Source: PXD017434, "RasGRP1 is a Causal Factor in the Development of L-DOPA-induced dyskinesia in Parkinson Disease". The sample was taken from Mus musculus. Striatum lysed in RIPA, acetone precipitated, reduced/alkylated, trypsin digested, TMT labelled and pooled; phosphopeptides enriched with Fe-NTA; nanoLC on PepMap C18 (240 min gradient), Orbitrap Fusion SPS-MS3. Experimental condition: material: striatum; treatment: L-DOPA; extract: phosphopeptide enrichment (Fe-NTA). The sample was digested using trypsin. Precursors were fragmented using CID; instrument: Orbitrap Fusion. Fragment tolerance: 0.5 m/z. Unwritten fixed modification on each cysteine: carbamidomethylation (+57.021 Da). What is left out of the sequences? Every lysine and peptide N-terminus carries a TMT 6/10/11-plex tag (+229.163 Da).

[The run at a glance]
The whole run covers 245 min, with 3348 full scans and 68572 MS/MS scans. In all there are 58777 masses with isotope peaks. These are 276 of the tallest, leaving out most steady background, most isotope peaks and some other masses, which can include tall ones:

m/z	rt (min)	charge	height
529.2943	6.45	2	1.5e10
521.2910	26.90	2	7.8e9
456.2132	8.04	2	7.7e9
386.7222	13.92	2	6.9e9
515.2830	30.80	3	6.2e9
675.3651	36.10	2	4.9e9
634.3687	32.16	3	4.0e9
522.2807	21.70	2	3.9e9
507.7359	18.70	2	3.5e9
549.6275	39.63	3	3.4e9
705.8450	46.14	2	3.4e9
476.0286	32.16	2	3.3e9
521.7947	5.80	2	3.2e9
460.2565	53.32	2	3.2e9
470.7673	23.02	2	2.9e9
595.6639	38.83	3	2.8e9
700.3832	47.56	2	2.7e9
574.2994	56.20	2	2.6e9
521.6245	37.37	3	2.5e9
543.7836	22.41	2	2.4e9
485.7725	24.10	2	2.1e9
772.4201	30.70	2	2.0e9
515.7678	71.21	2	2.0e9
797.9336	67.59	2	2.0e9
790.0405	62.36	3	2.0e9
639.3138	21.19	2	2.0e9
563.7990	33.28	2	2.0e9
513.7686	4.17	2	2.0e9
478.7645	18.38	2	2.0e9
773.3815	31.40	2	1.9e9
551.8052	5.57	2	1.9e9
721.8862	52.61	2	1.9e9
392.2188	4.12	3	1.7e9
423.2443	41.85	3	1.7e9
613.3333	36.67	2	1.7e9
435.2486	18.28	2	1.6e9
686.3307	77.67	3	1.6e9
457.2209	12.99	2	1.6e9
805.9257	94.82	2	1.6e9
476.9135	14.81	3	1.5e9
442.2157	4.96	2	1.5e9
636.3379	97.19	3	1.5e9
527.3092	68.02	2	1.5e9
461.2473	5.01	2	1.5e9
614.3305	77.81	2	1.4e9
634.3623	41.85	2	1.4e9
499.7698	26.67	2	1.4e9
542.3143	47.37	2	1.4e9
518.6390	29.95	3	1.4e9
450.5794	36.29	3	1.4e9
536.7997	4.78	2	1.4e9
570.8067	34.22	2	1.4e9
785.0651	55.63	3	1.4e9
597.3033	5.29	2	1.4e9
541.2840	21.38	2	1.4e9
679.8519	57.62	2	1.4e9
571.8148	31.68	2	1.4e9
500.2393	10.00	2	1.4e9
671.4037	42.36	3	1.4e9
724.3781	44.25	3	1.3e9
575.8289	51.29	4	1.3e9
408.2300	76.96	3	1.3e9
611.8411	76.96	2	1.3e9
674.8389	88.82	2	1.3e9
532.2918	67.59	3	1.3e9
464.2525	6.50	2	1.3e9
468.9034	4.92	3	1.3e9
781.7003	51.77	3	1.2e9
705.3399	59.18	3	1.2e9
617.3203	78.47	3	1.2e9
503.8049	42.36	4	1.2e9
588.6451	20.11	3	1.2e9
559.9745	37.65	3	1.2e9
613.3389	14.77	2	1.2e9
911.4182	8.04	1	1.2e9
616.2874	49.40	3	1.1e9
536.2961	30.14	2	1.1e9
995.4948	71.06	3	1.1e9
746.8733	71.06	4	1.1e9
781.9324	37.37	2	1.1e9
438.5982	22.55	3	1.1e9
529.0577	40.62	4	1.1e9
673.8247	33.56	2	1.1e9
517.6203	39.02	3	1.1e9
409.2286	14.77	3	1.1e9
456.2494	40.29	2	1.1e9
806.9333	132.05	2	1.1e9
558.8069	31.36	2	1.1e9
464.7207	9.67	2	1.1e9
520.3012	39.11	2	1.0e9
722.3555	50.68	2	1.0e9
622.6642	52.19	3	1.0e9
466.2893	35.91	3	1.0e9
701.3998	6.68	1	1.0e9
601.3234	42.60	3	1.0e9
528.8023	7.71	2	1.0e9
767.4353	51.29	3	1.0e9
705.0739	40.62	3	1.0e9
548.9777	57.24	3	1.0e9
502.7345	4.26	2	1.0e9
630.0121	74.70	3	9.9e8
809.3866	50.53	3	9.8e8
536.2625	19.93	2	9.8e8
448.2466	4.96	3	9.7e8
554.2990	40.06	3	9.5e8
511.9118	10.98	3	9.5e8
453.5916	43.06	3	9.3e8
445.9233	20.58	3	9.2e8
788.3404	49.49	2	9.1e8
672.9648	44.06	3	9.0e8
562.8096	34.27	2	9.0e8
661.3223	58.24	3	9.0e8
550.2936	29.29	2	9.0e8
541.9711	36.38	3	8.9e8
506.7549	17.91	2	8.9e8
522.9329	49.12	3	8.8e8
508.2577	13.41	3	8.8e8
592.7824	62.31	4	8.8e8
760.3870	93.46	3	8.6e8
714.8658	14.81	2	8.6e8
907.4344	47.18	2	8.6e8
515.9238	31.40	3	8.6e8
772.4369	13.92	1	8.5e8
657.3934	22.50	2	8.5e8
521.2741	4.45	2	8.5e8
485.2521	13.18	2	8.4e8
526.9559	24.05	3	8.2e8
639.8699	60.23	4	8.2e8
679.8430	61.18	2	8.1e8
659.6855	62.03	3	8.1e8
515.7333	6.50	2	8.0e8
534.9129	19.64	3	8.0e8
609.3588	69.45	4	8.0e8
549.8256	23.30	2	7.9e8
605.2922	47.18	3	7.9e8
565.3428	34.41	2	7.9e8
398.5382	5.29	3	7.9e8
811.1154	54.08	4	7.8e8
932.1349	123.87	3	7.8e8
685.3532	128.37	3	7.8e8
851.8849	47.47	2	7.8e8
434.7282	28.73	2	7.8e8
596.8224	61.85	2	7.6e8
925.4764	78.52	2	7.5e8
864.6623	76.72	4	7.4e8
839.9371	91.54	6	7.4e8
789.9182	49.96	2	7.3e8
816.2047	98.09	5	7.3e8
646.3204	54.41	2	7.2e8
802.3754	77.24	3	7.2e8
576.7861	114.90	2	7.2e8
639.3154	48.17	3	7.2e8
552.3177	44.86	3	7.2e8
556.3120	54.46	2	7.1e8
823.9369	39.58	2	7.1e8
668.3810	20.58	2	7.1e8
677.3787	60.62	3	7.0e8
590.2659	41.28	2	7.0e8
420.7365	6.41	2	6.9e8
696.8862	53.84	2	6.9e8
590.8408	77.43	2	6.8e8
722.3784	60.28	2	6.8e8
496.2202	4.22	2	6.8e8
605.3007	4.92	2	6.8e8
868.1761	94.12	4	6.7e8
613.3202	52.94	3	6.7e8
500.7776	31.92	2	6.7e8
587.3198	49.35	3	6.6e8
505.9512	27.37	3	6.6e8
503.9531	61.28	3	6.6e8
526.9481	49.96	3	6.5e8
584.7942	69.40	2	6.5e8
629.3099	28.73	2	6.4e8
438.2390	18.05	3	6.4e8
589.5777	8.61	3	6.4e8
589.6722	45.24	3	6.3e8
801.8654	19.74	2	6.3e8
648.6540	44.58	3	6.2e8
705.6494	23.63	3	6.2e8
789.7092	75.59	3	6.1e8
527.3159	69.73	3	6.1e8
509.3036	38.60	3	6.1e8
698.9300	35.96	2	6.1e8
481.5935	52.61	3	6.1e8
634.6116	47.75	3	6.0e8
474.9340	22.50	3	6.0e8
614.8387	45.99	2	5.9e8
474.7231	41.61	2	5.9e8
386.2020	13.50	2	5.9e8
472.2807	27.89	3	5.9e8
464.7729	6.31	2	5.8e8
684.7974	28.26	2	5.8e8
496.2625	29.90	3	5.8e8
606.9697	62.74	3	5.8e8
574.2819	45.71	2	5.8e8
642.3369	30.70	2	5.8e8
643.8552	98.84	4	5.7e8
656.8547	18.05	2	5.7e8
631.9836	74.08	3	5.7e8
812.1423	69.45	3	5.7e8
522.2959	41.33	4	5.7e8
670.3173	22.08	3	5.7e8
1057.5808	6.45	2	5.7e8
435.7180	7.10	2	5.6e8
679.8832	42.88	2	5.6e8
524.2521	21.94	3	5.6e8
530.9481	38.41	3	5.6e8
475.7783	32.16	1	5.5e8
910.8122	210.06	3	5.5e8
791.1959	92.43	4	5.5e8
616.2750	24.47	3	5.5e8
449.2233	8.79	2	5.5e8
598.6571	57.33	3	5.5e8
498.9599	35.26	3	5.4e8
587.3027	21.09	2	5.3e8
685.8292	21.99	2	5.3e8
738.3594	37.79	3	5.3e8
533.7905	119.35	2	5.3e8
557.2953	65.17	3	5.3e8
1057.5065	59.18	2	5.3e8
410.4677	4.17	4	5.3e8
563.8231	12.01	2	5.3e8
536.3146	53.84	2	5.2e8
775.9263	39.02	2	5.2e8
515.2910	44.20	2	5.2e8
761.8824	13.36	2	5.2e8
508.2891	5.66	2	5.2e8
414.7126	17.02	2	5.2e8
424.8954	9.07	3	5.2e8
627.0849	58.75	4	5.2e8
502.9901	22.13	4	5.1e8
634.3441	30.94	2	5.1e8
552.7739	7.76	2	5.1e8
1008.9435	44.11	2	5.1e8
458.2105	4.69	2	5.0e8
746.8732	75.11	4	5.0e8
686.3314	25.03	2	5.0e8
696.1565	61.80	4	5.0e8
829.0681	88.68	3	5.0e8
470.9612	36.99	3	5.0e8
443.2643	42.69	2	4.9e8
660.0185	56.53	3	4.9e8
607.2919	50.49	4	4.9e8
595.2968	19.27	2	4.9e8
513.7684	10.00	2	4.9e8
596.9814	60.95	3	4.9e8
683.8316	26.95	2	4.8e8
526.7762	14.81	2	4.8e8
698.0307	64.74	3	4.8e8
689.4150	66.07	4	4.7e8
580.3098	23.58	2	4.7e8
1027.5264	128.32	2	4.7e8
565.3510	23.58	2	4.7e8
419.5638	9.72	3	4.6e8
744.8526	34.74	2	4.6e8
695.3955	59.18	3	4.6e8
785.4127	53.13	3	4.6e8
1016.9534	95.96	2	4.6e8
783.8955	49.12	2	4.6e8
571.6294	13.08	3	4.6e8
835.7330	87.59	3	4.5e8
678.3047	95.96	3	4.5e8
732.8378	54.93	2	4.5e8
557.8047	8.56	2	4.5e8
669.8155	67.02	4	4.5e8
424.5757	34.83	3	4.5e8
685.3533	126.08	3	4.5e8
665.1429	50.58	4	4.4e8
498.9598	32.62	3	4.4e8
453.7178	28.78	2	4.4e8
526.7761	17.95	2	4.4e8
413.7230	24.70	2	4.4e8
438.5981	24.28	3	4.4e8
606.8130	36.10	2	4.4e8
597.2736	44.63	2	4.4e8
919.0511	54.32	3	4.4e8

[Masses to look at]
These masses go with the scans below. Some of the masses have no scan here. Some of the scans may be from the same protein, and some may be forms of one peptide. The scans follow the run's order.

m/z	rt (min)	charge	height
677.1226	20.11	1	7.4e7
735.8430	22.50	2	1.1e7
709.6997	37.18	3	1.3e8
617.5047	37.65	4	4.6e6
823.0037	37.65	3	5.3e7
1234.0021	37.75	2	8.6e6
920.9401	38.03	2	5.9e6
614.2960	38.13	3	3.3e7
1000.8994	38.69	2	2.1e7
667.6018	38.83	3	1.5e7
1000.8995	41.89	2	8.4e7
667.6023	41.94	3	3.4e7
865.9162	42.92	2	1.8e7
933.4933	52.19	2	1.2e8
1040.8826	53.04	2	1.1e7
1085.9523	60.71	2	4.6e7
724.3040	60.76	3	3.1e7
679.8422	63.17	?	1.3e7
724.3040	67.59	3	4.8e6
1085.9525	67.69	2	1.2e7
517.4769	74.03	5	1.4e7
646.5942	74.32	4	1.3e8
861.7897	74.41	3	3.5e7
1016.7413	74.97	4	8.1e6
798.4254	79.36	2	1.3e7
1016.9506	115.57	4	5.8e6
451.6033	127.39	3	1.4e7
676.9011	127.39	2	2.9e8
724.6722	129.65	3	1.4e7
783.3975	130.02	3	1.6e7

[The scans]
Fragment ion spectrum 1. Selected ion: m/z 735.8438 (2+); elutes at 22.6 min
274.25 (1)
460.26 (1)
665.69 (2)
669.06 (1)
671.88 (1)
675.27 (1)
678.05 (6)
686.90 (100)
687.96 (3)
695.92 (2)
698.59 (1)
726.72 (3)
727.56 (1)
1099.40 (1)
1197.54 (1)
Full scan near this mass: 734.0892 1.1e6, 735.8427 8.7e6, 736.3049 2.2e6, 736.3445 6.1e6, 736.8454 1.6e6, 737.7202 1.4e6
Hits: {"RS[Phospho]EAEEGEVR": "60%"}
Protein: Band 4.1-like protein 1 (Epb41l1, Q9Z2H5), if the peptide is right
Peaks accounted for: 274.25 (y2); 460.26 (y4); 686.90 (p-H3PO4++); 726.72 (p-H2O++); 1197.54 (b8)

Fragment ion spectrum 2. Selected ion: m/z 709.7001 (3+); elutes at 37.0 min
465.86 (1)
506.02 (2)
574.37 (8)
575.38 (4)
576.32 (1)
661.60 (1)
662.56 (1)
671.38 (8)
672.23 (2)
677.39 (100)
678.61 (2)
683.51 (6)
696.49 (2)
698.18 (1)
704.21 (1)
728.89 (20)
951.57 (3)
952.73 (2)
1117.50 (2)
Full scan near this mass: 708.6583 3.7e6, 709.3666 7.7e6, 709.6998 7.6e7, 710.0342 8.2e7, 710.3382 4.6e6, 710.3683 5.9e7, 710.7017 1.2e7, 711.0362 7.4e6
Hits: {"RSEAEEGEVRT[Phospho]PTK": "50%", "RS[Phospho]EAEEGEVRTPTK": "5%"}
The doubt is over which residue is modified.
Protein: Band 4.1-like protein 1 (Epb41l1, Q9Z2H5), if the peptide is right
Peaks accounted for (top candidate): 506.02 (y6++); 677.39 (p-H3PO4+++); 1117.50 (b8)

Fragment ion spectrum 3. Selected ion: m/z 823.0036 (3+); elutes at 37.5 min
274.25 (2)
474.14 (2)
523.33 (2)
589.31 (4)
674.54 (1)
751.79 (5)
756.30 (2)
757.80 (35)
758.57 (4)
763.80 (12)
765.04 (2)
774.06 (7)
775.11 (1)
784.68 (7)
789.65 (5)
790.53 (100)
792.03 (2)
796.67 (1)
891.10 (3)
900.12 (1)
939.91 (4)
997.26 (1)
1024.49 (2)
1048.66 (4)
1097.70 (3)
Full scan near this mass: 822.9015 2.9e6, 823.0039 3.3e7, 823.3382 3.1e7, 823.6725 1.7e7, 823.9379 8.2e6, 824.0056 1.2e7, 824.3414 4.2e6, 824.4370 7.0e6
Hits: {"EDDAES[Phospho]GGRRS[Phospho]EAEEGEVR": "90%"}
Protein: Band 4.1-like protein 1 (Epb41l1, Q9Z2H5)
Peaks accounted for: 274.25 (y2); 790.53 (p-H3PO4+++); 1048.66 (b17-H3PO4++); 1097.70 (b17++)

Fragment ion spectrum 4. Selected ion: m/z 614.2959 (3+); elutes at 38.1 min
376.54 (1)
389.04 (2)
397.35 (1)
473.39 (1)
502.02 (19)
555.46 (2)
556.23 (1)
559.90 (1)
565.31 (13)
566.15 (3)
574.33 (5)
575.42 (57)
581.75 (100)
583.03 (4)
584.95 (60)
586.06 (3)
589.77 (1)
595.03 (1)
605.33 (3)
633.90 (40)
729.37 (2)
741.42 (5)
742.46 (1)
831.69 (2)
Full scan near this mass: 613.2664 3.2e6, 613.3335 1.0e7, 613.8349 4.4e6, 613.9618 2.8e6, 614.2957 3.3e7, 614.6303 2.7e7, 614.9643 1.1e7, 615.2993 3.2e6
Hits: {"ETDPS[Phospho]PEERDK": "98%"}
Protein: Band 4.1-like protein 1 (Epb41l1, Q9Z2H5)
Peaks accounted for: 389.04 (y4++); 502.02 (y6++); 575.42 (b3); 581.75 (p-H3PO4+++); 584.95 (y8-H3PO4++ or y7++); 633.90 (y8++); 741.42 (b5-H3PO4); 742.46 (b5-H3PO4 13C)

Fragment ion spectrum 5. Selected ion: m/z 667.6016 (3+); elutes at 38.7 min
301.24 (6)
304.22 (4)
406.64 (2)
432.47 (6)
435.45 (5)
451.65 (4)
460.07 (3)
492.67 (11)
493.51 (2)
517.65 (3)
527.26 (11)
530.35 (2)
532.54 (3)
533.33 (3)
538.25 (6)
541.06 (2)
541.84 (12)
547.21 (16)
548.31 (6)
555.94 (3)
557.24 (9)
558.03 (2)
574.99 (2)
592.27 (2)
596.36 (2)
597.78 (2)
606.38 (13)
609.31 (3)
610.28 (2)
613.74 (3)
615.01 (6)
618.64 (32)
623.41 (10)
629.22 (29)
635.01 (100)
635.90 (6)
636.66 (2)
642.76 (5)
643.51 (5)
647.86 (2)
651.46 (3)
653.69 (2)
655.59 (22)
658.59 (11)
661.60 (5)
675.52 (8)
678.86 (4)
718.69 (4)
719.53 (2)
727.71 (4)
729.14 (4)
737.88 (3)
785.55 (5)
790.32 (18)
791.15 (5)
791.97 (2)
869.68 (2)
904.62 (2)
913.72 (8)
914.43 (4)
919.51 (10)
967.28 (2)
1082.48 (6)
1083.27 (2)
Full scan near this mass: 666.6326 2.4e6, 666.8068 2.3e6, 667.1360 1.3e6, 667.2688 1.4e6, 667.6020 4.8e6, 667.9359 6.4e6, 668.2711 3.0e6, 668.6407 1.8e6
Hits: {"APESDT[Phospho]GDEDQDQER": "90%", "APES[Phospho]DTGDEDQDQER": "10%"}
The doubt is over which residue is modified.
Protein: a variant or close relative of Band 4.1-like protein 1 (Epb41l1, Q9Z2H5)
Peaks accounted for (top candidate): 301.24 (b1); 304.22 (y2); 435.45 (b7-H3PO4++); 492.67 (b8-H3PO4++); 527.26 (b3); 541.84 (b8++); 547.21 (y4); 548.31 (y4 13C); 557.24 (b9-H3PO4++); 596.36 (b4-H2O); 606.38 (b9++); 635.01 (p-H3PO4+++); 678.86 (b11-H3PO4++); 737.88 (y12++); 790.32 (y6); 791.15 (y6 13C); 919.51 (y7); 1082.48 (b8)

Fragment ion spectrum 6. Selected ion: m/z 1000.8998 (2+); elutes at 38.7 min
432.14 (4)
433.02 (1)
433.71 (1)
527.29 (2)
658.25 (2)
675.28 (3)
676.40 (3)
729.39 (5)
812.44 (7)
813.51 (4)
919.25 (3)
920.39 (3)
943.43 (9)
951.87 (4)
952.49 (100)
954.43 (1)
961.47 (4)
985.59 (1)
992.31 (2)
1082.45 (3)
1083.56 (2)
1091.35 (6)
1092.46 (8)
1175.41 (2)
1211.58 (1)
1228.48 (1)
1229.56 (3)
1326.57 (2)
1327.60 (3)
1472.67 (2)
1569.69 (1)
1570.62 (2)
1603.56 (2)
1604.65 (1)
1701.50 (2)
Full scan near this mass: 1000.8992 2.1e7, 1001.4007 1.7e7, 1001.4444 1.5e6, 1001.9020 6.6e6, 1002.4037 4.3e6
The same neutral mass as scan 5, in a different charge state and at about the same time. Recurring here: that scan's b3, b8 and y7.
Hits: {"APESDT[Phospho]GDEDQDQER": "85%", "APES[Phospho]DTGDEDQDQER": "15%"}
The doubt is over which residue is modified.
Protein: a variant or close relative of Band 4.1-like protein 1 (Epb41l1, Q9Z2H5)
Peaks accounted for (top candidate): 432.14 (y3); 433.02 (y3 13C); 527.29 (b3); 675.28 (y5); 729.39 (b5); 812.44 (b6-H3PO4); 813.51 (b6-H3PO4 13C); 919.25 (y7); 1082.45 (b8); 1083.56 (b8 13C); 1091.35 (y9); 1228.48 (b10-H3PO4); 1326.57 (b10)

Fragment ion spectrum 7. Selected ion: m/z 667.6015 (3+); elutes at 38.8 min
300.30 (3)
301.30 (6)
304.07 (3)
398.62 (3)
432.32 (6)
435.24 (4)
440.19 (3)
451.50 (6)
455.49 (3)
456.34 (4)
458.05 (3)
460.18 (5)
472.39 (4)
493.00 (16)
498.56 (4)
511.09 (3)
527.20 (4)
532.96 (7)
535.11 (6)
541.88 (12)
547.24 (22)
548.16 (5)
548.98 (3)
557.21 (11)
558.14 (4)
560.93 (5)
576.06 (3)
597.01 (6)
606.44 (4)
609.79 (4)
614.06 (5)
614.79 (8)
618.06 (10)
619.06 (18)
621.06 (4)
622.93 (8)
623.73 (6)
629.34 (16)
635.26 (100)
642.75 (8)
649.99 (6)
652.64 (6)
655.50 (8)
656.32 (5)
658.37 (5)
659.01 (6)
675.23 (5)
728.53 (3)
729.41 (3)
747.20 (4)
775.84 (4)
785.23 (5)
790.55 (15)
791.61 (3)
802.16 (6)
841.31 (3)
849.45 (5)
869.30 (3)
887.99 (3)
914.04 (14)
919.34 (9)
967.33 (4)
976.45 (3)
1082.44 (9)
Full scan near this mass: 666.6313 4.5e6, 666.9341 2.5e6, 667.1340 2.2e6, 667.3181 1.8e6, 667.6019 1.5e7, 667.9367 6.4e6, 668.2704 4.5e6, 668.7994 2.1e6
Same precursor as scan 5 and at about the same time. Shared peaks include that scan's b1, b3, b8, b8++, y2, y4, y6 and y7.
Hits: {"APESDT[Phospho]GDEDQDQER": "70%", "APES[Phospho]DTGDEDQDQER": "30%"}
The doubt is over which residue is modified.
Protein: a variant or close relative of Band 4.1-like protein 1 (Epb41l1, Q9Z2H5)
Peaks accounted for (top candidate): 301.30 (b1); 304.07 (y2); 432.32 (y3); 493.00 (b8-H3PO4++); 527.20 (b3); 541.88 (b8++); 547.24 (y4); 548.16 (y4 13C); 557.21 (b9-H3PO4++); 635.26 (p-H3PO4+++); 675.23 (y5); 790.55 (y6); 791.61 (y6 13C); 914.04 (b14++); 919.34 (y7); 967.33 (b7); 1082.44 (b8)

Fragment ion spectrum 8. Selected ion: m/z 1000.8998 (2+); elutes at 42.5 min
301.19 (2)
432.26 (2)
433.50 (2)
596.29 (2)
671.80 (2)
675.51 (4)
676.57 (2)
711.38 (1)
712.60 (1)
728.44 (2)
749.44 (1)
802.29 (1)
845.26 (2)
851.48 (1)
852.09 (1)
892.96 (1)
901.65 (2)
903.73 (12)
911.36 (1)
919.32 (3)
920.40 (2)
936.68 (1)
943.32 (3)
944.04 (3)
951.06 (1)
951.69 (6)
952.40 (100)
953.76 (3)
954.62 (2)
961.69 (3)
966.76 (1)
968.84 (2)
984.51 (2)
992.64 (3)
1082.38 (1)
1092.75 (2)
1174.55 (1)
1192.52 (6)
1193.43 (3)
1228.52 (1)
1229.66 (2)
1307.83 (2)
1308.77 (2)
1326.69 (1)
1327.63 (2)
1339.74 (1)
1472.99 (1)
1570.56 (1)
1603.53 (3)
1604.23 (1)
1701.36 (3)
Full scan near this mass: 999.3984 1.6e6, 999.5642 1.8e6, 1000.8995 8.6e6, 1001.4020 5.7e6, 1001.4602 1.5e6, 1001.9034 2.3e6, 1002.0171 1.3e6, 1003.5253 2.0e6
Hits: {"APES[Phospho]DTGDEDQDQER": "90%", "APESDT[Phospho]GDEDQDQER": "10%"}
The doubt is over which residue is modified.
Protein: a variant or close relative of Band 4.1-like protein 1 (Epb41l1, Q9Z2H5)
Peaks accounted for (top candidate): 301.19 (b1); 596.29 (b4-H3PO4); 675.51 (y5); 676.57 (y5 13C); 711.38 (b5-H3PO4); 919.32 (y7); 920.40 (y7 13C); 952.40 (p-H3PO4++); 984.51 (b8-H3PO4); 1192.52 (y10); 1228.52 (b10-H3PO4); 1603.53 (y13)

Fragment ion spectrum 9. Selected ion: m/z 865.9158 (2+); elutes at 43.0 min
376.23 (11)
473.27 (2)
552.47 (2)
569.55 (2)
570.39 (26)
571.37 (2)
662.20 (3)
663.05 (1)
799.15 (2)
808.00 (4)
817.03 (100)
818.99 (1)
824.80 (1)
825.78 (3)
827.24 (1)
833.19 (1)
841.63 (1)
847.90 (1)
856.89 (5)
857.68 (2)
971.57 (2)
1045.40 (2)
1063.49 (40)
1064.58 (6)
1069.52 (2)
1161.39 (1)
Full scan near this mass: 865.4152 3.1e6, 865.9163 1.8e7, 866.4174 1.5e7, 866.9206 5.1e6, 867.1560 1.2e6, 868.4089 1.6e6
Hits: {"TSEDTSSGS[Phospho]PPK": "65%", "TSEDTSS[Phospho]GSPPK": "10%", "TSEDTS[Phospho]SGSPPK": "10%", "TSEDT[Phospho]SSGSPPK": "5%"}
The doubt is over which residue is modified.
Protein: Apoptosis inhibitor 5 (Api5, O35841)
Peaks accounted for (top candidate): 376.23 (y1); 473.27 (y2); 570.39 (y3); 571.37 (y3 13C); 662.20 (b4); 663.05 (b4 13C); 817.03 (p-H3PO4++); 856.89 (p-H2O++); 971.57 (y8-H3PO4); 1063.49 (b9-H3PO4); 1064.58 (b9-H3PO4 13C); 1161.39 (b9)

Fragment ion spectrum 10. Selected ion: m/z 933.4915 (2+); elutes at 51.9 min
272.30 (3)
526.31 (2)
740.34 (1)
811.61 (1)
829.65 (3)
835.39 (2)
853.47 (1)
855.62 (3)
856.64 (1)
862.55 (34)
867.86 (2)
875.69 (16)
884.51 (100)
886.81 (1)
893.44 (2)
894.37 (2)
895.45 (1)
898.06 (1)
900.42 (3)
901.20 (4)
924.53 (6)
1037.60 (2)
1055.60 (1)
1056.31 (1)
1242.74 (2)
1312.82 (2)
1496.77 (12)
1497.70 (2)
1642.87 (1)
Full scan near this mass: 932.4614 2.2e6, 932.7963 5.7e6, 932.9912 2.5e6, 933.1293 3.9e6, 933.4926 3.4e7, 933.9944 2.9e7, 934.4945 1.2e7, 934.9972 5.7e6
Hits: {"ELKPEQETT[Phospho]PR": "80%", "ELKPEQET[Phospho]TPR": "10%"}
The doubt is over which residue is modified.
Protein: Band 4.1-like protein 1 (Epb41l1, Q9Z2H5)
Peaks accounted for (top candidate): 272.30 (y2); 829.65 (b3); 884.51 (p-H3PO4++); 924.53 (p-H2O++); 1312.82 (b7); 1496.77 (b9-H3PO4); 1497.70 (b9-H3PO4 13C)

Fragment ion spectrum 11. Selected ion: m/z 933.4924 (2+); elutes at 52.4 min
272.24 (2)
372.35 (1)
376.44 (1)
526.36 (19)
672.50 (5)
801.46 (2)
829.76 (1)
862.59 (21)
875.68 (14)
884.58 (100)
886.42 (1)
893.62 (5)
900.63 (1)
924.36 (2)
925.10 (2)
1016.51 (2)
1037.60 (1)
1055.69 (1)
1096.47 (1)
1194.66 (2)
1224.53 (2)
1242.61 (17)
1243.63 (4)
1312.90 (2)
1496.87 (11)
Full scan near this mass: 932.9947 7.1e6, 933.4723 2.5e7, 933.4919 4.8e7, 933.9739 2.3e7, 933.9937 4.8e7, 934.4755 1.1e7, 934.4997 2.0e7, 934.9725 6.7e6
Hits: {"ELKPEQETT[Phospho]PR": "80%", "ELKPEQET[Phospho]TPR": "10%"}
The doubt is over which residue is modified.
Protein: Band 4.1-like protein 1 (Epb41l1, Q9Z2H5)
Peaks accounted for (top candidate): 272.24 (y2); 884.58 (p-H3PO4++); 1055.69 (b5); 1312.90 (b7); 1496.87 (b9-H3PO4)

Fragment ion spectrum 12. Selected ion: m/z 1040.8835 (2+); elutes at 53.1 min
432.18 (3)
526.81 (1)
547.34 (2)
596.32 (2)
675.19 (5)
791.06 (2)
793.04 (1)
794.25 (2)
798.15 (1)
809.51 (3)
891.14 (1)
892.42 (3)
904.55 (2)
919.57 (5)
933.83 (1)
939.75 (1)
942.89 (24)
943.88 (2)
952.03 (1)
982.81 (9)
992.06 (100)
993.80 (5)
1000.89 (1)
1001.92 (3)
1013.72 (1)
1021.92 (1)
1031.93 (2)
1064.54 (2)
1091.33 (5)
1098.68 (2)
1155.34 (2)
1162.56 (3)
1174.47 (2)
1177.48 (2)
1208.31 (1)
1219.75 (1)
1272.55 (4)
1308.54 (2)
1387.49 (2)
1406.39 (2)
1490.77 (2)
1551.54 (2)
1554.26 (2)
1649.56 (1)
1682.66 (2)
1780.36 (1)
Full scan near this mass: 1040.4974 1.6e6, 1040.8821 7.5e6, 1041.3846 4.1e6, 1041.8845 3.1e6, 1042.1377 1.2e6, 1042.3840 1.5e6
Against scan 6, the neutral mass is about 79.97 Da heavier. The peaks in common include that scan's y3, y5, y7 and y9. Shifted by that mass: scan 6's b5 to 809.51, b8 to 1162.56.
Hits: {"APES[Phospho]DT[Phospho]GDEDQDQER": "99%"}
Protein: a variant or close relative of Band 4.1-like protein 1 (Epb41l1, Q9Z2H5)
Peaks accounted for: 432.18 (y3); 547.34 (y4); 596.32 (b4-H3PO4); 675.19 (y5); 809.51 (b5); 892.42 (b6-H3PO4); 919.57 (y7); 992.06 (p-H3PO4++); 1031.93 (p-H2O++); 1064.54 (b8-H3PO4); 1091.33 (y9); 1162.56 (b8); 1174.47 (y10-H3PO4); 1272.55 (y10); 1308.54 (b10-H3PO4); 1682.66 (y14-H3PO4)

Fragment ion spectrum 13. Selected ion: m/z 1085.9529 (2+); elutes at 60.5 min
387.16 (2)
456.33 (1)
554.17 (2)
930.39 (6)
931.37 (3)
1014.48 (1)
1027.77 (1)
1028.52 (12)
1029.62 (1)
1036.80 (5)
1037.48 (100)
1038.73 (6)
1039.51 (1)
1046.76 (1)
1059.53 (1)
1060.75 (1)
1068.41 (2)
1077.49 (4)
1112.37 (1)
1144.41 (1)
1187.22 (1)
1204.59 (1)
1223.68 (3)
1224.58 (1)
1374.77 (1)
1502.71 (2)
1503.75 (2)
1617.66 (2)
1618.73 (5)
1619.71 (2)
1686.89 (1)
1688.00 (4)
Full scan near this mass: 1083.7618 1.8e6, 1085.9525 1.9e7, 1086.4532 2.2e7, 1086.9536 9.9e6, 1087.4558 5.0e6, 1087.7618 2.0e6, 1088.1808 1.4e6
Hits: {"GPSSQEDESGGLEDS[Phospho]PDR": "90%"}
Protein: Band 4.1-like protein 1 (Epb41l1, Q9Z2H5)
Peaks accounted for: 387.16 (y3); 554.17 (y4); 930.39 (b7); 931.37 (b7 13C); 1014.48 (y10-H3PO4); 1502.71 (b13); 1617.66 (b14)

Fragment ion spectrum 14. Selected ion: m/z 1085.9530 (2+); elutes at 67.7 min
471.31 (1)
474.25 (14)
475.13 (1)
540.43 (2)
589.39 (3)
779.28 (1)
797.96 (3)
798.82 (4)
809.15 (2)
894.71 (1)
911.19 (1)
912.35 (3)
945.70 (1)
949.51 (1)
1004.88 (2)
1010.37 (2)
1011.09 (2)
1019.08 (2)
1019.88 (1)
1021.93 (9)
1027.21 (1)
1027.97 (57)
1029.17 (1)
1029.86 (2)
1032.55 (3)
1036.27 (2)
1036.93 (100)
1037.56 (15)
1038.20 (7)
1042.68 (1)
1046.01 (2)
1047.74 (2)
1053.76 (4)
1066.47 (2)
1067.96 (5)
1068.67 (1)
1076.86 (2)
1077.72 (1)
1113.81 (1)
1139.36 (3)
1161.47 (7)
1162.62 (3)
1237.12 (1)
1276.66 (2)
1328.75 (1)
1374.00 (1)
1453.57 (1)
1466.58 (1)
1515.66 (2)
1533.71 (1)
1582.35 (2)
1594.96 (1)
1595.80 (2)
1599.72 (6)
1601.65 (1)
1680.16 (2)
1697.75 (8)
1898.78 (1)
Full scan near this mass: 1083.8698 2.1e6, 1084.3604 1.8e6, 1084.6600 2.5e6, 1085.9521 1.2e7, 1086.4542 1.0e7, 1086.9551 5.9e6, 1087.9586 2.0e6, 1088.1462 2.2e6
Hits: {"GPSS[Phospho]QEDESGGLEDSPDR": "90%", "GPS[Phospho]SQEDESGGLEDSPDR": "5%"}
The doubt is over which residue is modified.
Protein: Band 4.1-like protein 1 (Epb41l1, Q9Z2H5)
Peaks accounted for (top candidate): 474.25 (y4); 475.13 (y4 13C); 540.43 (b4-H3PO4); 589.39 (y5); 912.35 (b7-H3PO4); 1032.55 (y10); 1036.93 (p-H3PO4++); 1076.86 (p-H2O++); 1139.36 (b8); 1161.47 (y11); 1162.62 (y11 13C); 1599.72 (b14-H3PO4); 1697.75 (b14); 1898.78 (b17-H3PO4)

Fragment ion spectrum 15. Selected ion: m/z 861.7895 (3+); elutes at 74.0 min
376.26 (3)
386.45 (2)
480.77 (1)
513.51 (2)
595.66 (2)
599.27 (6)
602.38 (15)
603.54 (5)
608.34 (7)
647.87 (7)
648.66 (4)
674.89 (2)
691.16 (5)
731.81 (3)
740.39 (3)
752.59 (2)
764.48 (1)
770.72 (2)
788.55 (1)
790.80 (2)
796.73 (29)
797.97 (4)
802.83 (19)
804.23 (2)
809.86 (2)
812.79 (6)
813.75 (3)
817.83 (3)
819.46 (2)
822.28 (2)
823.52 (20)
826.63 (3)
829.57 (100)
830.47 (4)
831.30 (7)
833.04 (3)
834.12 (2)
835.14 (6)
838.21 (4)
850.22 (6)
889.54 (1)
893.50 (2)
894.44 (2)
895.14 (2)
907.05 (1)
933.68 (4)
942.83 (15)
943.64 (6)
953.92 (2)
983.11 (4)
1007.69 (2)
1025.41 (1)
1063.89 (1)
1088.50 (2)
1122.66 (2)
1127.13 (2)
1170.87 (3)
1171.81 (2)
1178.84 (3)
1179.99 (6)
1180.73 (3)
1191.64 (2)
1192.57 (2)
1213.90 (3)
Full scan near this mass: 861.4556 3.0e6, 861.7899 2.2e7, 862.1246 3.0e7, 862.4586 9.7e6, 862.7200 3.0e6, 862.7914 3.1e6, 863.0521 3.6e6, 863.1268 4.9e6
Hits: {"RLPSSPASPS[Phospho]PKGT[Phospho]PEK": "75%", "RLPSSPAS[Phospho]PSPKGT[Phospho]PEK": "15%", "RLPSS[Phospho]PASPSPKGT[Phospho]PEK": "5%"}
The doubt is over which residue is modified.
Protein: Band 4.1-like protein 1 (Epb41l1, Q9Z2H5)
Peaks accounted for (top candidate): 376.26 (y1); 602.38 (y3); 603.54 (y3 13C); 647.87 (y7++); 823.52 (y10++ or b12-H3PO4++); 829.57 (p-H3PO4+++); 942.83 (b14-H3PO4++); 1180.73 (y6-NH3); 1191.64 (b10-H3PO4)

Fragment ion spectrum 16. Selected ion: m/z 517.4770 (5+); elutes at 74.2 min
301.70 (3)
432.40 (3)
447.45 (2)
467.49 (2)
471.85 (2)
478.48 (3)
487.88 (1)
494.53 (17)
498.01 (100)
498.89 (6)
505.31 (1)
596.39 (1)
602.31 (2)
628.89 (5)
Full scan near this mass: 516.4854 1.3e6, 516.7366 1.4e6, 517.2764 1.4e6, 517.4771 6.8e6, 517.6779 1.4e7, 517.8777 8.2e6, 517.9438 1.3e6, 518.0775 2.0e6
Hits: {"RLPSS[Phospho]PASPS[Phospho]PKGTPEK": "20%", "RLPSS[Phospho]PAS[Phospho]PSPKGTPEK": "15%", "RLPSSPAS[Phospho]PS[Phospho]PKGTPEK": "15%", "RLPSS[Phospho]PASPSPKGT[Phospho]PEK": "10%"}
The doubt is over which residue is modified.
Protein: Band 4.1-like protein 1 (Epb41l1, Q9Z2H5), if the peptide is right
Peaks accounted for (top candidate): 301.70 (y3++); 498.01 (p-H3PO4^5)

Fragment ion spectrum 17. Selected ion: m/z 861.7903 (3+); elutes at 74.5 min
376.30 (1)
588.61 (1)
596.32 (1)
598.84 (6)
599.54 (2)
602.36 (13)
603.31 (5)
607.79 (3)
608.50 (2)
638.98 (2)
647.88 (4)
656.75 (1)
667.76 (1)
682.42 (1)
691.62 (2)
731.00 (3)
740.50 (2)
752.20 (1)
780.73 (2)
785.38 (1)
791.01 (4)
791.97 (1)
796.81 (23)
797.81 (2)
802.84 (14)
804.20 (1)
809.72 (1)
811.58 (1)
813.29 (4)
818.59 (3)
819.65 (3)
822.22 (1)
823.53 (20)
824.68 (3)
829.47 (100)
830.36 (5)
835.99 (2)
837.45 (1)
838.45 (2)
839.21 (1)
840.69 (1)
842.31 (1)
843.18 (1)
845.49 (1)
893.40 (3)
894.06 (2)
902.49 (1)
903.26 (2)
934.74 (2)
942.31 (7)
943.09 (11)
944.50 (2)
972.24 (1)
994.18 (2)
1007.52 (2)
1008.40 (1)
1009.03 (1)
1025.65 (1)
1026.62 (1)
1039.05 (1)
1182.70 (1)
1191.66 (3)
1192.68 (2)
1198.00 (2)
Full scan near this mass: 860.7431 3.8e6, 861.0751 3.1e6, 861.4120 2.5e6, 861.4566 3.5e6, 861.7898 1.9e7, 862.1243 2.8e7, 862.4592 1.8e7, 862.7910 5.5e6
Hits: {"RLPSSPASPS[Phospho]PKGT[Phospho]PEK": "90%", "RLPSS[Phospho]PASPSPKGT[Phospho]PEK": "5%"}
The doubt is over which residue is modified.
Protein: Band 4.1-like protein 1 (Epb41l1, Q9Z2H5)
Peaks accounted for (top candidate): 598.84 (y7-H3PO4++); 602.36 (y3); 603.31 (y3 13C); 647.88 (y7++); 823.53 (y10++ or b12-H3PO4++); 829.47 (p-H3PO4+++); 994.18 (y15-H3PO4++); 1191.66 (b10-H3PO4); 1192.68 (b10-H3PO4 13C)

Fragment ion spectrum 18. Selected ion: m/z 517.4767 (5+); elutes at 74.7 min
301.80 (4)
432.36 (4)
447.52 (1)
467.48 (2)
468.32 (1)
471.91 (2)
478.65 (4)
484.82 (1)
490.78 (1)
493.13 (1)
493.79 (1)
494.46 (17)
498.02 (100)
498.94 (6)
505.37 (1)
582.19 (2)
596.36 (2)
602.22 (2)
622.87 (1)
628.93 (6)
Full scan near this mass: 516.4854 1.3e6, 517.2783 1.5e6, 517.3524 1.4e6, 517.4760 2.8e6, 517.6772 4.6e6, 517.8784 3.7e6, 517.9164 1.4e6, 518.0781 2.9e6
Hits: {"RLPSS[Phospho]PASPS[Phospho]PKGTPEK": "15%", "RLPSSPAS[Phospho]PS[Phospho]PKGTPEK": "15%", "RLPSS[Phospho]PAS[Phospho]PSPKGTPEK": "15%", "RLPSS[Phospho]PASPSPKGT[Phospho]PEK": "10%"}
The doubt is over which residue is modified.
Protein: Band 4.1-like protein 1 (Epb41l1, Q9Z2H5), if the peptide is right
Peaks accounted for (top candidate): 301.80 (y3++); 498.02 (p-H3PO4^5)

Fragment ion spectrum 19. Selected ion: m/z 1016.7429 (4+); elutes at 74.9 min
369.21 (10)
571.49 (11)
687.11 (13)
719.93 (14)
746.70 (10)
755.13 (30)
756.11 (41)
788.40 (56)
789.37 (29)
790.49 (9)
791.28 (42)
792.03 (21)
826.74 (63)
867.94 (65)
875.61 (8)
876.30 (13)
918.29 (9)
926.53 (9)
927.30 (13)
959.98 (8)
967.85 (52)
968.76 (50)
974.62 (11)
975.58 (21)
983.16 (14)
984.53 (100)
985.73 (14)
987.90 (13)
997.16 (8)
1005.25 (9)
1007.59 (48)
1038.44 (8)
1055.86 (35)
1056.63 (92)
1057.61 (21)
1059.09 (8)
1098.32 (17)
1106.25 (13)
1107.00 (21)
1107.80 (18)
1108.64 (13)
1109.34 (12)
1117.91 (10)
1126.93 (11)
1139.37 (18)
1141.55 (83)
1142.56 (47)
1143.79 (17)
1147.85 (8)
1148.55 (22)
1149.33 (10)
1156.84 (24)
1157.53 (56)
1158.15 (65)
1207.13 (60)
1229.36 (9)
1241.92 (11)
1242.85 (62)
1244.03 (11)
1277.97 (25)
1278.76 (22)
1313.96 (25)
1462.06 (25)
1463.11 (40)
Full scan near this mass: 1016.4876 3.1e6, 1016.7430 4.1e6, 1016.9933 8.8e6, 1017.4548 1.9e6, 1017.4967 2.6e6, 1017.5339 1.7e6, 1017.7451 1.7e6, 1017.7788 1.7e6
Hits: {"AQEETPQQPEAAAAVTTPVT[Phospho]PAGHSHPETN[Deamidated]SNEK": "50%", "AQEETPQQPEAAAAVTTPVT[Phospho]PAGHSHPETNSN[Deamidated]EK": "35%"}
Protein: Band 4.1-like protein 1 (Epb41l1, Q9Z2H5), if the peptide is right
Peaks accounted for (top candidate): 687.11 (y10++ or b4); 788.40 (b5); 789.37 (b5 13C); 867.94 (y14++); 876.30 (y23+++ or b15++); 1005.25 (b27+++); 1007.59 (y17-H3PO4++); 1056.63 (y17++); 1107.00 (y18++); 1141.55 (b8); 1142.56 (b8 13C); 1148.55 (y8); 1157.53 (y19++); 1207.13 (y20++); 1229.36 (b23-H3PO4++ or y22-H3PO4++); 1242.85 (y21++); 1277.97 (y22++ or b23++); 1313.96 (y23++); 1462.06 (y26++)

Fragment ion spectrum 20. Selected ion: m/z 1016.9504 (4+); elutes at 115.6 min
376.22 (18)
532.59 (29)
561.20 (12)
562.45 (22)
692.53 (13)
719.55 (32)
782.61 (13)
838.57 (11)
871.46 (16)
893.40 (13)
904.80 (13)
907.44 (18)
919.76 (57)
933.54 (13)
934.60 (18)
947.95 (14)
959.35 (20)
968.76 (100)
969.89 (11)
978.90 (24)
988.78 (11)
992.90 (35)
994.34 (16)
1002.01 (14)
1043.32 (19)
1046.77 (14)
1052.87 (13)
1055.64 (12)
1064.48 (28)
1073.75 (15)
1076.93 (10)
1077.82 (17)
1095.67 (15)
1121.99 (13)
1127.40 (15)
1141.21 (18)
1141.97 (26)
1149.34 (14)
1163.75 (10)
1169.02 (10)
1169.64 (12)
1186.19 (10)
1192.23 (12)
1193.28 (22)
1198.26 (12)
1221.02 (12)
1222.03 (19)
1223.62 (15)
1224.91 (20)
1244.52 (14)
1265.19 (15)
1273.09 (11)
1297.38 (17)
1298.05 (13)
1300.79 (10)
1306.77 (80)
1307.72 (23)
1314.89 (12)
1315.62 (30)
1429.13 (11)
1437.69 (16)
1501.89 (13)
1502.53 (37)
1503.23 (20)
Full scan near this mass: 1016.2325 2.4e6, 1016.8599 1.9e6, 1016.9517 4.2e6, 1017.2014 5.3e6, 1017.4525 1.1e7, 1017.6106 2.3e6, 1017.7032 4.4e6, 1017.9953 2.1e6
Hits: {"GPSSQEDESGGLEDS[Phospho]PDRGACSTPEM[Oxidation]PQFESVK": "50%", "GPSS[Phospho]QEDESGGLEDSPDRGACSTPEM[Oxidation]PQFESVK": "15%", "GPS[Phospho]SQEDESGGLEDSPDRGACSTPEM[Oxidation]PQFESVK": "10%", "GPSSQEDES[Phospho]GGLEDSPDRGACSTPEM[Oxidation]PQFESVK": "10%"}
The doubt is over which residue is modified.
Protein: Band 4.1-like protein 1 (Epb41l1, Q9Z2H5)
Peaks accounted for (top candidate): 376.22 (y1); 562.45 (y3); 838.57 (y5); 992.90 (p-H3PO4++++); 1076.93 (b18++); 1127.40 (y28+++); 1141.21 (y18++ or b20++); 1221.02 (b21++); 1224.91 (y19++); 1314.89 (b23++ or b24-H3PO4++); 1501.89 (b26++); 1502.53 (b13)

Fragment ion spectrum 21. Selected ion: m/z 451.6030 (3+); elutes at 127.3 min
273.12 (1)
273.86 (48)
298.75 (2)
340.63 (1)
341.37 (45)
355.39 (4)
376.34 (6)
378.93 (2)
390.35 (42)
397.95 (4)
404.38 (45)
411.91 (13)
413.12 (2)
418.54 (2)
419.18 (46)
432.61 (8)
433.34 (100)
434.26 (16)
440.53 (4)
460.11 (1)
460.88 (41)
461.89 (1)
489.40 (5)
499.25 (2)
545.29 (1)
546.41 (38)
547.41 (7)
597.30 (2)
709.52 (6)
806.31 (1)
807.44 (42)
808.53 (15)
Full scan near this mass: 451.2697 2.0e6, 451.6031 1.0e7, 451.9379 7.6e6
Hits: {"SLS[Phospho]PIIGK": "90%", "S[Phospho]LSPIIGK": "10%"}
The doubt is over which residue is modified.
Protein: Band 4.1-like protein 1 (Epb41l1, Q9Z2H5)
Peaks accounted for (top candidate): 273.86 (y3++); 355.39 (b5-H3PO4++); 376.34 (y1); 404.38 (b5++); 411.91 (b6-H3PO4++); 419.18 (p-H3PO4+++); 433.34 (y2); 434.26 (y2 13C); 440.53 (b7-H3PO4++); 460.88 (b6++); 489.40 (b7++); 546.41 (y3); 547.41 (y3 13C); 709.52 (b5-H3PO4); 807.44 (b5); 808.53 (b5 13C)

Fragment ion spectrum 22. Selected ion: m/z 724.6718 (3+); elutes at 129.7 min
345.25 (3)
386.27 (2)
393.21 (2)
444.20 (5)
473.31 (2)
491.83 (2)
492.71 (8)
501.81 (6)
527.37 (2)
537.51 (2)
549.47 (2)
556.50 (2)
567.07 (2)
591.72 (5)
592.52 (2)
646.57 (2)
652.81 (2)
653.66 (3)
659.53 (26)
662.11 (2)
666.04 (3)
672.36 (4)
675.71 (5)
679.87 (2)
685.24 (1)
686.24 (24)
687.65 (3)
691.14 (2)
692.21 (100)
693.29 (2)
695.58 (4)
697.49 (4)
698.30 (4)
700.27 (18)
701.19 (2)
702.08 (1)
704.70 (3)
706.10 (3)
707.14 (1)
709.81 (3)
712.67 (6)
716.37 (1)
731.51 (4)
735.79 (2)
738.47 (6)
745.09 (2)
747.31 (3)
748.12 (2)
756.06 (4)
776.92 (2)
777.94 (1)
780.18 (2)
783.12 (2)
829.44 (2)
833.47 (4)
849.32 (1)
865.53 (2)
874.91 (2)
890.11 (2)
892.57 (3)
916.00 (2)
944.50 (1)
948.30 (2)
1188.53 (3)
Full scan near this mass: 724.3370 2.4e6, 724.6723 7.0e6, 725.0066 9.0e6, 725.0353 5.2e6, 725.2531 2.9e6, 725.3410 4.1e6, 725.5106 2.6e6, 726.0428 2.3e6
Hits: {"DKS[Phospho]DS[Phospho]ETEGLVFAR": "98%"}
Protein: a variant or close relative of Band 4.1-like protein 1 (Epb41l1, Q9Z2H5)
Peaks accounted for: 345.25 (b1); 393.21 (y3); 492.71 (b4++); 527.37 (b5-H3PO4++); 692.21 (p-H3PO4+++); 756.06 (b8++); 865.53 (y13-H3PO4++); 892.57 (y8); 1188.53 (y10)

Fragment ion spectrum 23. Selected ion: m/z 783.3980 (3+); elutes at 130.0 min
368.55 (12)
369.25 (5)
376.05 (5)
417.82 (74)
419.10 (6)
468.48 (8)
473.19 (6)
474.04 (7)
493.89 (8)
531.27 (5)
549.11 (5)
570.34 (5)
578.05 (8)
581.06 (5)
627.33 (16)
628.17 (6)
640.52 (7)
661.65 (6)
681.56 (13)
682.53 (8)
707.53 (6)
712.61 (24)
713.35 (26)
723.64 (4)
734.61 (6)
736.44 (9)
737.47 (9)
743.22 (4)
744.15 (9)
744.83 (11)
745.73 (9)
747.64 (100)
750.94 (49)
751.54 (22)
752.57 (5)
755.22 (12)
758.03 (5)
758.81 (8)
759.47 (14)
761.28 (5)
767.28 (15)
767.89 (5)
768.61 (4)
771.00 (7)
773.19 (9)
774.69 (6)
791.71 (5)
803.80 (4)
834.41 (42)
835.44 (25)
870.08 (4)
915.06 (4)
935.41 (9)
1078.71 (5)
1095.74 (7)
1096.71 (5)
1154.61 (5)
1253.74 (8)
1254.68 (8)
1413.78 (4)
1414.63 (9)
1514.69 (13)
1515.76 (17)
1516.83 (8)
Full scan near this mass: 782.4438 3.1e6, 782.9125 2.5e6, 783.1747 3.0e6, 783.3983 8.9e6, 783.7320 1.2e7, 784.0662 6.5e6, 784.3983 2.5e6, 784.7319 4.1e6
Hits: {"LQPLPSCEVCTPPS[Phospho]PK": "99%"}
Protein: Regulator of G-protein signaling 19 (Rgs19, Q9CX84)
Peaks accounted for: 417.82 (y5++); 468.48 (y6++); 473.19 (y2); 578.05 (b8++); 627.33 (b9++); 681.56 (b4); 707.53 (b10++); 736.44 (y5-H3PO4); 737.47 (y4); 750.94 (p-H3PO4+++); 758.03 (b11++); 834.41 (y5); 835.44 (y5 13C); 935.41 (y6); 1154.61 (b8); 1253.74 (b9); 1413.78 (b10); 1514.69 (b11)

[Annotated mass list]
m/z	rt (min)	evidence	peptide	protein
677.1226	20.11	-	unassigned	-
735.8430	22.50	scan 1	RS[Phospho]EAEEGEVR (uncertain)	Epb41l1, if the peptide is right
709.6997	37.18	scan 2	RSEAEEGEVRT[Phospho]PTK (uncertain)	Epb41l1, if the peptide is right
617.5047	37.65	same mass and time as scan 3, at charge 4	EDDAES[Phospho]GGRRS[Phospho]EAEEGEVR	Epb41l1
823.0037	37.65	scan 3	EDDAES[Phospho]GGRRS[Phospho]EAEEGEVR	Epb41l1
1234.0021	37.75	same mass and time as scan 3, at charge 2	EDDAES[Phospho]GGRRS[Phospho]EAEEGEVR	Epb41l1
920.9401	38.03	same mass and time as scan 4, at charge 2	ETDPS[Phospho]PEERDK	Epb41l1
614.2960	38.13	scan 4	ETDPS[Phospho]PEERDK	Epb41l1
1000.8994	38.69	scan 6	APESDT[Phospho]GDEDQDQER (site uncertain)	a variant or close relative of Epb41l1
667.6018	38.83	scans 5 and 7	APESDT[Phospho]GDEDQDQER (site uncertain)	a variant or close relative of Epb41l1
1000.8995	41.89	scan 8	APES[Phospho]DTGDEDQDQER (site uncertain)	a variant or close relative of Epb41l1
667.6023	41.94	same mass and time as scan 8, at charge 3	APES[Phospho]DTGDEDQDQER (site uncertain)	a variant or close relative of Epb41l1
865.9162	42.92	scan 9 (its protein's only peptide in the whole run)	TSEDTSSGS[Phospho]PPK (site uncertain)	Api5 (rests on one peptide)
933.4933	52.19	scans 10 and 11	ELKPEQETT[Phospho]PR (site uncertain)	Epb41l1
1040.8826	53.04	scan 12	APES[Phospho]DT[Phospho]GDEDQDQER	a variant or close relative of Epb41l1
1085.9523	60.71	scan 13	GPSSQEDESGGLEDS[Phospho]PDR	Epb41l1
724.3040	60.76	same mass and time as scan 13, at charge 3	GPSSQEDESGGLEDS[Phospho]PDR	Epb41l1
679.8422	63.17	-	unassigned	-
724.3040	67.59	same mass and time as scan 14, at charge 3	GPSS[Phospho]QEDESGGLEDSPDR (site uncertain)	Epb41l1
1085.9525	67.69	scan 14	GPSS[Phospho]QEDESGGLEDSPDR (site uncertain)	Epb41l1
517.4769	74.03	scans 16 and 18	RLPSS[Phospho]PASPS[Phospho]PKGTPEK (only a guess)	Epb41l1, if the peptide is right
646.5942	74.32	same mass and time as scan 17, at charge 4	RLPSSPASPS[Phospho]PKGT[Phospho]PEK (site uncertain)	Epb41l1
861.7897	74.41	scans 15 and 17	RLPSSPASPS[Phospho]PKGT[Phospho]PEK (site uncertain)	Epb41l1
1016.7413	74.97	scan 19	AQEETPQQPEAAAAVTTPVT[Phospho]PAGHSHPETN[Deamidated]SNEK (only a guess)	Epb41l1, if the peptide is right
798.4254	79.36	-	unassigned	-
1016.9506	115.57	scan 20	GPSSQEDESGGLEDS[Phospho]PDRGACSTPEM[Oxidation]PQFESVK (site uncertain)	Epb41l1
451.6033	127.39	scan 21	SLS[Phospho]PIIGK (site uncertain)	Epb41l1
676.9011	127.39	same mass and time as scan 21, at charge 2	SLS[Phospho]PIIGK (site uncertain)	Epb41l1
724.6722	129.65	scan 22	DKS[Phospho]DS[Phospho]ETEGLVFAR	a variant or close relative of Epb41l1
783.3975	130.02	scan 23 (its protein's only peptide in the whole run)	LQPLPSCEVCTPPS[Phospho]PK	Rgs19 (rests on one peptide)

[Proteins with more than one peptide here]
- Scans 3, 4, 5, 6, 7, 8, 10, 11, 12, 13, 14, 15, 17, 20, 21 and 22: 9 peptides of Band 4.1-like protein 1 (Epb41l1, Q9Z2H5) or of its close relatives. Scans 1, 2, 16, 18 and 19 may belong here too.